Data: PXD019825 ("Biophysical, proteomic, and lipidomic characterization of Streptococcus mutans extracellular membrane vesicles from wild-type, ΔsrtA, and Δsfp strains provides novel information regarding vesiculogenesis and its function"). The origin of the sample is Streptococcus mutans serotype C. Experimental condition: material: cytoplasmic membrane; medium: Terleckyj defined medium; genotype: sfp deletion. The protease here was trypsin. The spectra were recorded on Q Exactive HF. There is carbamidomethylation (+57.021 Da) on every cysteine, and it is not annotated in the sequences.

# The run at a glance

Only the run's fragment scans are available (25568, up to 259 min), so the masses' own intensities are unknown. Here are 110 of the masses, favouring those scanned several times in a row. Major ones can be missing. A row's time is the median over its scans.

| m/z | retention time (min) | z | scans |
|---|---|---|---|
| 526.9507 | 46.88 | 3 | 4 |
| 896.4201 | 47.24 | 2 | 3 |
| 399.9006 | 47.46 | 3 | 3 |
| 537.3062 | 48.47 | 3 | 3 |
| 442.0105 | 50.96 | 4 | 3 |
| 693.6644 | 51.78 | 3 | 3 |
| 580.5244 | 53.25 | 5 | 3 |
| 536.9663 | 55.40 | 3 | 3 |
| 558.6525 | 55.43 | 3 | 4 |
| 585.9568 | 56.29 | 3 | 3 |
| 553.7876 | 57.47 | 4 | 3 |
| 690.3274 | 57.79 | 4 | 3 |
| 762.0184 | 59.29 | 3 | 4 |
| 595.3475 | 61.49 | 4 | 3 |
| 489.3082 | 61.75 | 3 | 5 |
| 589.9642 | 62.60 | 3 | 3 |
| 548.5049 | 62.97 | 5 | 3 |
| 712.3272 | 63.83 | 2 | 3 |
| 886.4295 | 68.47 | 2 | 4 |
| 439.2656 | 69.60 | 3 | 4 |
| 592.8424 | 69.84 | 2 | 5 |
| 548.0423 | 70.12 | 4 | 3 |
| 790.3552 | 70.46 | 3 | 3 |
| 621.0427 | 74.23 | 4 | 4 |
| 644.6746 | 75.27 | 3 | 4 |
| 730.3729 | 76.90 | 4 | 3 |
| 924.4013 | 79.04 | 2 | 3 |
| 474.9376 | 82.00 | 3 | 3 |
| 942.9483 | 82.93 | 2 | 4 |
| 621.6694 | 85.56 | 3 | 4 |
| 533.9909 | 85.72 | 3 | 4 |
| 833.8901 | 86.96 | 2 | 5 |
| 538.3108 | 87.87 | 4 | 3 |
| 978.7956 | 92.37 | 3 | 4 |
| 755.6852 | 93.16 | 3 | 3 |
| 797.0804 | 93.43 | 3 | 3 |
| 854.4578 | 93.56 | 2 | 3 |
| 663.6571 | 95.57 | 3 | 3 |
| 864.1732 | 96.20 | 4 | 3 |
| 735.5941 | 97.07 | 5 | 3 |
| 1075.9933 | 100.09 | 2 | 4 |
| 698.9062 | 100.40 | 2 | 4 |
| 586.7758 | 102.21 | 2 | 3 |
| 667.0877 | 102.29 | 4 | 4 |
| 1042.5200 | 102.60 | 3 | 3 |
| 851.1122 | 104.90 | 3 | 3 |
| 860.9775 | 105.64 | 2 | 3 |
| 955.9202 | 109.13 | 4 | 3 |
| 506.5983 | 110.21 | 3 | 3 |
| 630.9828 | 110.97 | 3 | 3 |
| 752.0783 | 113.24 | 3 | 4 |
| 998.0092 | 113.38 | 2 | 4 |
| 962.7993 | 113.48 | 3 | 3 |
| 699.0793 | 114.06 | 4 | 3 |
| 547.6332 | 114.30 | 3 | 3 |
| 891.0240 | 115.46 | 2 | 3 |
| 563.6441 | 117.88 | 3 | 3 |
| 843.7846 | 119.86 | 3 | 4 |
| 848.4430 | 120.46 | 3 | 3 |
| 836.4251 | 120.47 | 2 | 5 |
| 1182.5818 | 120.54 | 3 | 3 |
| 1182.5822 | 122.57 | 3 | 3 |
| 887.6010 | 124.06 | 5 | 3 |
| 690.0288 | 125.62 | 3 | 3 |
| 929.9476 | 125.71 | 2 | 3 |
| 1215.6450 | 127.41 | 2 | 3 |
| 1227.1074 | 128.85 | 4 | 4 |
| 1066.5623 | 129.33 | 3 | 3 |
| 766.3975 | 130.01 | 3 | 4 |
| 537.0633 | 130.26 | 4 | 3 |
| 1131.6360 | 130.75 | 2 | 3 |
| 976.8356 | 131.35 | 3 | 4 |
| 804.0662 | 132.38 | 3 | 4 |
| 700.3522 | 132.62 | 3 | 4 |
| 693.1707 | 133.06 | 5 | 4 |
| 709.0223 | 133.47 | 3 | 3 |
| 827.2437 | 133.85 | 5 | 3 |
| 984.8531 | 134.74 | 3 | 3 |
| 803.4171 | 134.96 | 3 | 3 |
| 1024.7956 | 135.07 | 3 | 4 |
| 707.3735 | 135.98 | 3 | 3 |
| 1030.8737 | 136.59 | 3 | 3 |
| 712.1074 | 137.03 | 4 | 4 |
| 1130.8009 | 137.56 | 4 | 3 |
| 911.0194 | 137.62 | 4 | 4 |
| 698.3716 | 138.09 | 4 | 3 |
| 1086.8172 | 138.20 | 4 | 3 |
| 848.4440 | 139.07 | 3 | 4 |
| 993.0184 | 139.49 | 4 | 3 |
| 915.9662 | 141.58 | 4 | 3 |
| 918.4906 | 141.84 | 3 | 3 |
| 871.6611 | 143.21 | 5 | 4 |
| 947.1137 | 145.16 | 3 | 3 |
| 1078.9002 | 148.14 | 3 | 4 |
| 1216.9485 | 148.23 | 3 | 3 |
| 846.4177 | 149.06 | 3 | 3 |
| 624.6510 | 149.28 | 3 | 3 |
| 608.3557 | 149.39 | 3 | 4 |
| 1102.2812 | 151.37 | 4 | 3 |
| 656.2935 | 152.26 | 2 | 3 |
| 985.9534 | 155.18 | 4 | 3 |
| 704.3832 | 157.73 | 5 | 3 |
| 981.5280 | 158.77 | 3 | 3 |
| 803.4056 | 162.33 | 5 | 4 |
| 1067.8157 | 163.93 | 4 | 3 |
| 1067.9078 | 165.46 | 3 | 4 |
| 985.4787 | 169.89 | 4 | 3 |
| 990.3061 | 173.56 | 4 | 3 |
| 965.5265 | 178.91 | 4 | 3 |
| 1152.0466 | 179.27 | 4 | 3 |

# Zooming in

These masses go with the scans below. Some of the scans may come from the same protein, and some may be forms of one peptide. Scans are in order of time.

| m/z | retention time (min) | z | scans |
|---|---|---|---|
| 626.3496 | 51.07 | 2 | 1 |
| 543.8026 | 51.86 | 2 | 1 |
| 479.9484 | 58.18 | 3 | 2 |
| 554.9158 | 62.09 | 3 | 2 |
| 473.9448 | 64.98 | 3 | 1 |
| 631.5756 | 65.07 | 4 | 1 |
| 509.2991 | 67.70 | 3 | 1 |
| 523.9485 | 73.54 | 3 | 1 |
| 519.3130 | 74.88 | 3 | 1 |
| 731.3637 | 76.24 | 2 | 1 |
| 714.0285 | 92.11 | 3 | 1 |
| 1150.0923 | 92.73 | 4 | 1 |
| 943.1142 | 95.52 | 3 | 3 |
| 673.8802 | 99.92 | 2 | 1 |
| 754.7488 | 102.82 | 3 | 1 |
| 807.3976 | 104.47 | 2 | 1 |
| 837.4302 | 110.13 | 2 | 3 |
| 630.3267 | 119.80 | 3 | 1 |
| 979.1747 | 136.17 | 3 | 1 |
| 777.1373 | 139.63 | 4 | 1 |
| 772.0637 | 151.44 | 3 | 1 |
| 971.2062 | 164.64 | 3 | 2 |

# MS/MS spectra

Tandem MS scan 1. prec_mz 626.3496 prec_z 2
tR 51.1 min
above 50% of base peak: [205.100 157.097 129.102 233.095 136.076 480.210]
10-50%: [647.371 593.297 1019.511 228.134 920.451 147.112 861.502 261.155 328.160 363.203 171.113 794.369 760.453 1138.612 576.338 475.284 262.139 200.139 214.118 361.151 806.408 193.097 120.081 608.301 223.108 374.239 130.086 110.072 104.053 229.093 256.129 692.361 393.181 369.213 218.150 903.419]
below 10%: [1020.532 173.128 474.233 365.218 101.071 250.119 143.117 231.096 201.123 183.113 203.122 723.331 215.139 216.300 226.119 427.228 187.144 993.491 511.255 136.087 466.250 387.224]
What it could be:
#1 LGGYTIATTINK, probability 0.99
Protein: Membrane carboxypeptidase, penicillin-binding protein 1b (pbp1b, Q8DS45)
Peak assignments: 129.102 y(1)-H2O; 136.076 Imm-Y; 647.371 y(6); 228.134 b(3); 147.112 y(1); 861.502 y(8); 261.155 y(2); 171.113 b(2); 760.453 y(7); 1138.612 y(11); 576.338 y(5); 475.284 y(4); 200.139 a(3); 374.239 y(3); 130.086 y(1)-NH3; 474.233 b(5)-H2O; 143.117 a(2); 387.224 internal TIAT
Probable co-eluting peptide: TMVNNVISMDK, charge 2, m/z 626.31; its peaks: 233.095 b(2); 262.139 y(2); 393.181 y(3); 480.210 y(4); 593.297 y(5); 692.361 y(6); 806.408 y(7); 920.451 y(8); 1019.511 y(9)

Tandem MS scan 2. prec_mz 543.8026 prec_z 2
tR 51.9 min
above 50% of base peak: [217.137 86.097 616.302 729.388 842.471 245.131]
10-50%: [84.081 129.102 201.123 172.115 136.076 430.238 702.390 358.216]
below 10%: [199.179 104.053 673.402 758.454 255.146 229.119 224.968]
What it could be:
#1 MIILGESAPR, probability 0.90
Protein: UDP-N-acetylmuramoylalanine--D-glutamate ligase (murD, Q8DVE3)
Peak assignments: 217.137 a(2); 86.097 Imm-L/I; 616.302 y(6); 729.388 y(7); 842.471 y(8); 245.131 b(2); 430.238 y(4); 358.216 b(3); 104.053 Imm-M; 255.146 y(2)-NH3

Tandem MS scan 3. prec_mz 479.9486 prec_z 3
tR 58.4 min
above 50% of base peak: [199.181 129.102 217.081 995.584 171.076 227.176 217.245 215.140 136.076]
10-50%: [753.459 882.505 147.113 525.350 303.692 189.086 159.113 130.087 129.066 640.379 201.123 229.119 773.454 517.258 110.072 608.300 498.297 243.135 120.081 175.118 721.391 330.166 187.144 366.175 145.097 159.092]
What it could be:
#1 TDIILEIDHLKK, probability 0.99
Protein: Amino acid ABC transporter ATP-binding protein (IGS65_006615, A0AAX1K0U5)
Peak assignments: 129.102 y(1)-H2O; 217.081 b(2); 995.584 y(8); 753.459 y(6); 882.505 y(7); 147.113 y(1); 525.350 y(4); 189.086 a(2); 130.087 y(1)-NH3; 640.379 y(5); 110.072 Imm-H; 498.297 y(8)^2+; 330.166 b(3); 366.175 internal IDH

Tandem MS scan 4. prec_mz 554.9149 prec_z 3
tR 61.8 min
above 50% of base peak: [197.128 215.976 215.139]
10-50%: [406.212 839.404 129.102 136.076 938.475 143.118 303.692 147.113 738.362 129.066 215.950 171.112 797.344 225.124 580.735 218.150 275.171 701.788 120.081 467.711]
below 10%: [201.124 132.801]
What it could be: unidentified

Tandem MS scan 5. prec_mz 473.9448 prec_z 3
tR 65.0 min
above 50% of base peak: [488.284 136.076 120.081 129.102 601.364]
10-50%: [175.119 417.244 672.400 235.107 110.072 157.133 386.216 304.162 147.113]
What it could be:
#1 TKEIIYALALER, probability 0.98
Protein: Membrane carboxypeptidase, penicillin-binding protein 1b (pbp1b, Q8DS45)
Peak assignments: 488.284 y(4); 136.076 Imm-Y; 601.364 y(5); 175.119 y(1); 417.244 y(3); 672.400 y(6); 235.107 internal YA; 304.162 y(2)

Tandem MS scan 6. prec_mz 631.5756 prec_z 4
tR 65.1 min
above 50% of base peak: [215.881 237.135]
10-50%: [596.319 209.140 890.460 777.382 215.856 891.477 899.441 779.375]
What it could be:
#1 HVPVYIQEDMVGHKLGEFAPTR, probability 0.60
#2 another sequence or form, probability 0.40
Protein: Small ribosomal subunit protein uS19 (rpsS, A0AAX1K100), if the peptide is right
Peak assignments: 237.135 b(2); 596.319 b(5); 209.140 a(2); 890.460 y(8); 777.382 y(7); 899.441 y(16)-NH3^2+

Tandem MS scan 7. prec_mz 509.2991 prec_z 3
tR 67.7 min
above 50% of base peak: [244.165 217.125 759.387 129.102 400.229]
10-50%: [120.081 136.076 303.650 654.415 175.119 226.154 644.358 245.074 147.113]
What it could be:
#1 KIAVLEIDEASLPK, probability 0.90
Protein: Lipid II isoglutaminyl synthase (glutamine-hydrolyzing) subunit MurT (murT, A0AAX1K405)
Peak assignments: 244.165 y(2); 759.387 y(7); 129.102 y(1)-H2O; 654.415 b(6); 226.154 y(2)-H2O; 644.358 y(6); 147.113 y(1)

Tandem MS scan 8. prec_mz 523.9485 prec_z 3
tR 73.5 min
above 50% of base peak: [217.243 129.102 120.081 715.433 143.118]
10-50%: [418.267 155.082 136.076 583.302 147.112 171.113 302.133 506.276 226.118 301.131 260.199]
What it could be:
#1 GLMPGAVDNPSLSAIK, probability 0.90
Protein: Endolytic murein transglycosylase (mltG, Q8DSP6)
Peak assignments: 129.102 y(1)-H2O; 715.433 y(7); 143.118 a(2); 418.267 y(4); 147.112 y(1); 171.113 b(2); 226.118 internal PGA; 260.199 y(2)

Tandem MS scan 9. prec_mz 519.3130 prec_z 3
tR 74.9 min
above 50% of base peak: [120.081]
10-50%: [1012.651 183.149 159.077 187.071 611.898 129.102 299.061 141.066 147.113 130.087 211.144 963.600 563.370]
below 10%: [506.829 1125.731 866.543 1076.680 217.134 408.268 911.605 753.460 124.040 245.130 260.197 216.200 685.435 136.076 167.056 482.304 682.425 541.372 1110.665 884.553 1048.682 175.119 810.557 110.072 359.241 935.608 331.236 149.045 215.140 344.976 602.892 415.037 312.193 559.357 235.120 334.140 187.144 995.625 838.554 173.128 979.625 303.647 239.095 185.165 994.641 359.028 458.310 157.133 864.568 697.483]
What it could be:
#1 GEFPITTLRPIAIK, probability 0.99
Protein: Thymidylate synthase (thyA, Q8DUI4)
Peak assignments: 120.081 Imm-F; 1012.651 y(9); 183.149 internal PI-CO; 159.077 a(2); 187.071 b(2); 611.898 y(11)^2+; 129.102 y(1)-H2O; 147.113 y(1); 130.087 y(1)-NH3; 211.144 internal PI; 563.370 y(10)^2+; 506.829 y(9)^2+; 1125.731 y(10); 217.134 internal FP-CO; 408.268 y(11)^3+; 911.605 y(8); 245.130 internal FP; 260.197 y(2); 685.435 y(12)^2+; 682.425 internal PITTLR; 541.372 y(5); 810.557 y(7); 331.236 y(3); 215.140 internal IT; 602.892 y(11)-H2O^2+; 312.193 internal PIT; 334.140 b(3); 187.144 internal IT-CO; 995.625 y(9)-NH3; 994.641 y(9)-H2O

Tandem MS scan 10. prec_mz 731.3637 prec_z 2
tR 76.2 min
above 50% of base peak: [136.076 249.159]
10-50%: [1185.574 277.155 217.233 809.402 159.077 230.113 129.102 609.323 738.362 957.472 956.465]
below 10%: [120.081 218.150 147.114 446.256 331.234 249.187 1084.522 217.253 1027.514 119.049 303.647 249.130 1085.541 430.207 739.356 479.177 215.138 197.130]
What it could be:
#1 YITGAFAEYDLAK, probability 0.99
Protein: Thymidylate synthase (thyA, Q8DUI4)
Peak assignments: 136.076 Imm-Y; 249.159 a(2); 1185.574 y(11); 277.155 b(2); 809.402 y(7); 159.077 internal TG; 230.113 internal TGA; 129.102 y(1)-H2O; 609.323 y(5); 738.362 y(6); 957.472 y(8) 13C; 956.465 y(8); 120.081 Imm-F; 218.150 y(2); 147.114 y(1); 446.256 y(4); 331.234 y(3); 1084.522 y(10); 1027.514 y(9); 479.177 internal AEYD; 215.138 internal IT; 197.130 internal IT-H2O

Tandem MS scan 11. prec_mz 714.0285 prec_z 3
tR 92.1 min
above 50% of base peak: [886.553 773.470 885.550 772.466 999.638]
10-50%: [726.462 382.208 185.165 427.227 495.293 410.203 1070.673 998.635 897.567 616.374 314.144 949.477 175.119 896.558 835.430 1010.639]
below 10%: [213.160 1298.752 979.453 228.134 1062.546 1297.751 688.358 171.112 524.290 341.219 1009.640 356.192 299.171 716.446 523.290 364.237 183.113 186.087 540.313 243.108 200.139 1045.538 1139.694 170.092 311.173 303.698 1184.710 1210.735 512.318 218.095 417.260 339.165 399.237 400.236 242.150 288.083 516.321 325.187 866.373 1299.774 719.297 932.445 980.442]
What it could be:
#1 NMTKEDFLVLNFNQDLAK, probability 0.90
Protein: UDP-N-acetylmuramoylalanine--D-glutamate ligase (murD, Q8DVE3)
Peak assignments: 949.477 y(8); 835.430 y(7); 979.453 b(8); 1062.546 y(9); 688.358 y(6); 200.139 y(2)-H2O; 1045.538 y(9)-NH3; 218.095 a(2); 866.373 b(7); 719.297 b(6); 932.445 y(8)-NH3
Probable co-eluting peptide: LGANAILGVSIAVAR, charge 2, m/z 712.93; its peaks: 171.112 b(2); 175.119 y(1); 242.150 b(3); 356.192 b(4); 427.227 b(5); 540.313 b(6); 616.374 y(6); 772.466 y(8); 885.550 y(9); 998.635 y(10)

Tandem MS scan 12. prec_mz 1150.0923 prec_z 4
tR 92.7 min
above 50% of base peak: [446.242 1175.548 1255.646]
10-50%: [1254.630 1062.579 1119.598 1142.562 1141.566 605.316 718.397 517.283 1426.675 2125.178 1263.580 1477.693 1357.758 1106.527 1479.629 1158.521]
What it could be: unidentified

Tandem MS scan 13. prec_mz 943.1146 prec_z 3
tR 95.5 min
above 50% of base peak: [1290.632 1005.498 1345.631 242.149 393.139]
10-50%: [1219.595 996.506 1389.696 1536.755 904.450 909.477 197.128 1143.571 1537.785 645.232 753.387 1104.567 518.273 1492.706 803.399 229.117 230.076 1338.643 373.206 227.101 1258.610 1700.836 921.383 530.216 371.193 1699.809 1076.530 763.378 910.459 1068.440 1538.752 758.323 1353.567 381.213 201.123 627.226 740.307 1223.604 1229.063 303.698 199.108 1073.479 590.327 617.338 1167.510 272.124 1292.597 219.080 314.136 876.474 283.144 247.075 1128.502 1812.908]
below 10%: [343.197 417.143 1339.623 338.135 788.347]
What it could be:
#1 AAVEPESTDDLYFVADVTTGEVHYAK, probability 0.99
Protein: Endolytic murein transglycosylase (mltG, Q8DSP6)
Peak assignments: 1290.632 y(12); 1005.498 y(9); 242.149 b(3); 1219.595 y(11); 1389.696 y(13); 1536.755 y(14); 904.450 y(8); 645.232 internal PESTDD; 1104.567 y(10); 518.273 y(4); 803.399 y(7); 371.193 b(4); 1699.809 y(15); 381.213 y(3); 201.123 y(2)-NH3; 1229.063 y(22)^2+; 617.338 y(5); 314.136 internal PES; 1128.502 b(11); 1812.908 y(16); 343.197 a(4)

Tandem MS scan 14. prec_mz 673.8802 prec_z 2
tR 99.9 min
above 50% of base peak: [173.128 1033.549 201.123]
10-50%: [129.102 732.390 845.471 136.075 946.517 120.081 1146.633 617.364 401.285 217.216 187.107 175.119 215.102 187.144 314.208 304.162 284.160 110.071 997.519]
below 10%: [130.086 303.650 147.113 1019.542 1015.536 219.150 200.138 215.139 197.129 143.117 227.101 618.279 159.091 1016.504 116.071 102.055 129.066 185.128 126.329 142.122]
What it could be:
#1 SIISTIDTDLLR, probability 0.99
Protein: Membrane carboxypeptidase, penicillin-binding protein 1b (pbp1b, Q8DS45)
Peak assignments: 173.128 a(2); 1033.549 y(9); 201.123 b(2); 732.390 y(6); 845.471 y(7); 946.517 y(8); 1146.633 y(10); 617.364 y(5); 401.285 y(3); 175.119 y(1); 187.144 internal TI-CO; 314.208 b(3); 1015.536 y(9)-H2O; 215.139 internal TI; 197.129 internal TI-H2O

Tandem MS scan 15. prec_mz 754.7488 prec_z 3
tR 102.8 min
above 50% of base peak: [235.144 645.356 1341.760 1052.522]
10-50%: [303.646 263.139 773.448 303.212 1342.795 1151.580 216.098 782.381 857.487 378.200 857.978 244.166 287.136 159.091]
What it could be:
#1 VYSQATASILNDLLKGPISSGK, probability 0.90
Protein: Membrane carboxypeptidase, penicillin-binding protein 1b (pbp1b, Q8DS45)
Peak assignments: 235.144 a(2); 645.356 y(7); 1341.760 y(13); 263.139 b(2); 773.448 y(8); 216.098 internal SQ; 857.487 y(17)^2+; 378.200 y(4); 287.136 internal SQA

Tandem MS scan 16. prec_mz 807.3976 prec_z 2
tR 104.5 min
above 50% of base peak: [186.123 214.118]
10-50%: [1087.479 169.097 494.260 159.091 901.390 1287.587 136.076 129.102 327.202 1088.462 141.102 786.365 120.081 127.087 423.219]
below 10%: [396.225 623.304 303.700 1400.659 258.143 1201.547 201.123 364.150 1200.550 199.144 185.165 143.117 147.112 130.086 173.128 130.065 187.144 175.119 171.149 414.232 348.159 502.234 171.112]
What it could be:
#1 NVISLWDYEAFEK, probability 0.99
Protein: Thymidylate synthase (thyA, Q8DUI4)
Peak assignments: 186.123 a(2); 214.118 b(2); 1087.479 y(8); 494.260 y(4); 159.091 Imm-W; 901.390 y(7); 1287.587 y(10); 136.076 Imm-Y; 129.102 y(1)-H2O; 327.202 b(3); 786.365 y(6); 120.081 Imm-F; 423.219 y(3); 396.225 b(4)-H2O; 623.304 y(5); 1400.659 y(11); 258.143 y(2)-H2O; 1201.547 y(9) 13C; 201.123 internal IS; 364.150 internal YEA; 1200.550 y(9); 147.112 y(1); 130.086 y(1)-NH3; 173.128 internal IS-CO; 414.232 b(4)

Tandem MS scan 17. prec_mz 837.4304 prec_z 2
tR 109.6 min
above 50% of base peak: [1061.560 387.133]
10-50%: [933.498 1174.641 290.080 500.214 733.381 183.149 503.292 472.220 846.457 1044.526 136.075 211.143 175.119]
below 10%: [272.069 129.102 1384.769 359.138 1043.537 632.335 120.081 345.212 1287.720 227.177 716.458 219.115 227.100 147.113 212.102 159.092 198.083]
What it could be: no confident match

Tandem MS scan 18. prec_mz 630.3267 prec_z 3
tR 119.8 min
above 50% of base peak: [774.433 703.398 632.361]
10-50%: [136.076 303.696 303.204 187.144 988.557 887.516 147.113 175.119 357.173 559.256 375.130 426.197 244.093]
What it could be:
#1 AGMDALQDVTIAASELGVK, probability 0.99
Protein: Isoprenyl transferase (uppS, Q8DSJ7)
Peak assignments: 774.433 y(8); 703.398 y(7); 632.361 y(6); 303.204 y(3); 988.557 y(10); 887.516 y(9); 147.113 y(1); 559.256 b(6); 375.130 b(4); 244.093 internal QD

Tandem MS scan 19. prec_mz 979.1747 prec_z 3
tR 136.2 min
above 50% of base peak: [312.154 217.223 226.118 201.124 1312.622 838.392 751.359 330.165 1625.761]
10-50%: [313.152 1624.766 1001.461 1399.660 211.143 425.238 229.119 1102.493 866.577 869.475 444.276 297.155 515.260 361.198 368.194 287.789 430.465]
What it could be:
#1 DLTIPQAAFLAGLPQSPITYSPYTADGK, probability 0.90
Protein: Membrane carboxypeptidase, penicillin-binding protein 1b (pbp1b, Q8DS45)
Peak assignments: 312.154 b(3)-H2O; 226.118 internal PQ; 201.124 a(2); 1312.622 y(12); 838.392 y(8); 751.359 y(7); 330.165 b(3); 1625.761 y(15) 13C; 313.152 internal PQS; 1624.766 y(15); 1001.461 y(9); 1399.660 y(13); 211.143 internal IP; 425.238 b(4)-H2O; 229.119 b(2); 1102.493 y(10); 297.155 internal PQA; 515.260 internal PQAAF; 368.194 internal PQAA

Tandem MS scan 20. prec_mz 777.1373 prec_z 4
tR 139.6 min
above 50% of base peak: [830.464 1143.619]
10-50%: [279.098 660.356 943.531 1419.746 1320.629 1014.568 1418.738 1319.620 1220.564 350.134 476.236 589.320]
What it could be:
#1 YDAYGWHTILVEDGNNIEAIGLAIEEAK at M+1, probability 0.90
Protein: Transketolase (tkt, Q8DW01)
Peak assignments: 830.464 y(8); 1143.619 y(11); 279.098 b(2); 660.356 y(6); 943.531 y(9); 1320.629 b(11) 13C; 1014.568 y(10); 1319.620 b(11); 1220.564 b(10); 350.134 b(3); 476.236 y(4); 589.320 y(5)

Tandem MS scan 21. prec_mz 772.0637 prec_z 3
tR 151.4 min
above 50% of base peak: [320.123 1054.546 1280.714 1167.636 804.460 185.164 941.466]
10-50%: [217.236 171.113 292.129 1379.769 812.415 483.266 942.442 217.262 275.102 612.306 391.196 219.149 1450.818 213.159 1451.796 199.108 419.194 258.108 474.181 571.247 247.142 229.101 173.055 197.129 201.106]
What it could be:
#1 NGFVMGEGAAVLILESLEHAQK at M+1, probability 0.90
Protein: 3-oxoacyl-[acyl-carrier-protein] synthase 2 (fabF, A0AAX1K2D4)
Peak assignments: 1054.546 y(9); 1280.714 y(11); 1167.636 y(10); 185.164 internal VL-CO; 941.466 y(8); 171.113 internal AV; 1379.769 y(12); 812.415 y(7); 483.266 y(4); 612.306 y(5); 219.149 internal FV-CO; 1450.818 y(13); 213.159 internal VL; 258.108 internal EGA; 247.142 internal FV

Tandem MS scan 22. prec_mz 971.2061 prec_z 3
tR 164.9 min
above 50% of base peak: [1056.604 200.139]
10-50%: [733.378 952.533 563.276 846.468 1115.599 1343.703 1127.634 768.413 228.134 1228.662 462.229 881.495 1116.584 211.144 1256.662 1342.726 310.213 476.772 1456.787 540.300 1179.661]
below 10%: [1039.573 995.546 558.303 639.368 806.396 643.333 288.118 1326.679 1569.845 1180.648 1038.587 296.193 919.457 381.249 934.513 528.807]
What it could be:
#1 NIPVITEVELAYLISEAPIIGITGSNGK, probability 0.90
Protein: UDP-N-acetylmuramoylalanine--D-glutamate ligase (murD, Q8DVE3)
Peak assignments: 1056.604 y(11); 200.139 a(2); 733.378 y(8); 563.276 y(6); 846.468 y(9); 1343.703 y(14); 1127.634 y(12); 228.134 b(2); 462.229 y(5); 211.144 internal IP; 1256.662 y(13); 1342.726 b(12); 310.213 internal IPV; 1456.787 y(15); 540.300 internal PVITE; 1179.661 b(11); 1039.573 y(11)-NH3; 995.546 b(9); 639.368 internal PVITEV; 288.118 internal SEA; 1326.679 y(14)-NH3; 1038.587 y(11)-H2O; 381.249 internal PIIG; 528.807 y(11)^2+

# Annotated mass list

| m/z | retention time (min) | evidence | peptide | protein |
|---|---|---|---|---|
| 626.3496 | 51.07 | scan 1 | LGGYTIATTINK | pbp1b |
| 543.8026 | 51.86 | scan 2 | MIILGESAPR | murD |
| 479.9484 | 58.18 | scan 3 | TDIILEIDHLKK | Amino acid ABC transporter ATP-binding protein (A0AAX1K0U5) |
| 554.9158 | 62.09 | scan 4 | unassigned | - |
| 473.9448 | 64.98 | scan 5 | TKEIIYALALER | pbp1b |
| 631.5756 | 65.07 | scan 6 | HVPVYIQEDMVGHKLGEFAPTR (uncertain) | rpsS, if the peptide is right |
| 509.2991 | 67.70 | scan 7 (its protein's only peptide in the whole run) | KIAVLEIDEASLPK | murT (rests on one peptide) |
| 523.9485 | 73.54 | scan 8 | GLMPGAVDNPSLSAIK | mltG |
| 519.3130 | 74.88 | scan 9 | GEFPITTLRPIAIK | thyA |
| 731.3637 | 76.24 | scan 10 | YITGAFAEYDLAK | thyA |
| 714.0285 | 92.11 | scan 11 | NMTKEDFLVLNFNQDLAK | murD |
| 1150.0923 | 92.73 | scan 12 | unassigned | - |
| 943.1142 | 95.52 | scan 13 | AAVEPESTDDLYFVADVTTGEVHYAK | mltG |
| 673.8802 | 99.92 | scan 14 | SIISTIDTDLLR | pbp1b |
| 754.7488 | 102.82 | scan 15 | VYSQATASILNDLLKGPISSGK | pbp1b |
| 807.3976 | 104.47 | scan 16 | NVISLWDYEAFEK | thyA |
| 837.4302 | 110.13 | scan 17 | unassigned | - |
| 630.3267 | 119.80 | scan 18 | AGMDALQDVTIAASELGVK | uppS |
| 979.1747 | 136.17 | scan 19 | DLTIPQAAFLAGLPQSPITYSPYTADGK | pbp1b |
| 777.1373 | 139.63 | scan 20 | YDAYGWHTILVEDGNNIEAIGLAIEEAK at M+1 | tkt |
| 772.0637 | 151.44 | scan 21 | NGFVMGEGAAVLILESLEHAQK at M+1 | fabF |
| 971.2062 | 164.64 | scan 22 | NIPVITEVELAYLISEAPIIGITGSNGK | murD |

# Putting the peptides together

- Scans 1, 5, 14, 15 and 19: 5 peptides of Membrane carboxypeptidase, penicillin-binding protein 1b (pbp1b, Q8DS45). These scans cover residues 109-120, 195-206, 249-276, 380-391 and 602-623 of its 784 residues.
- Scans 2, 11 and 22: 3 peptides of UDP-N-acetylmuramoylalanine--D-glutamate ligase (murD, Q8DVE3). These scans cover residues 96-123, 213-230 and 375-384 of its 451 residues.
- Scans 8 and 13: 2 peptides of Endolytic murein transglycosylase (mltG, Q8DSP6). These scans cover residues 550-591 of its 614 residues.
- Scans 9, 10 and 16: 3 peptides of Thymidylate synthase (thyA, Q8DUI4). These scans cover residues 39-65 and 135-147 of its 279 residues.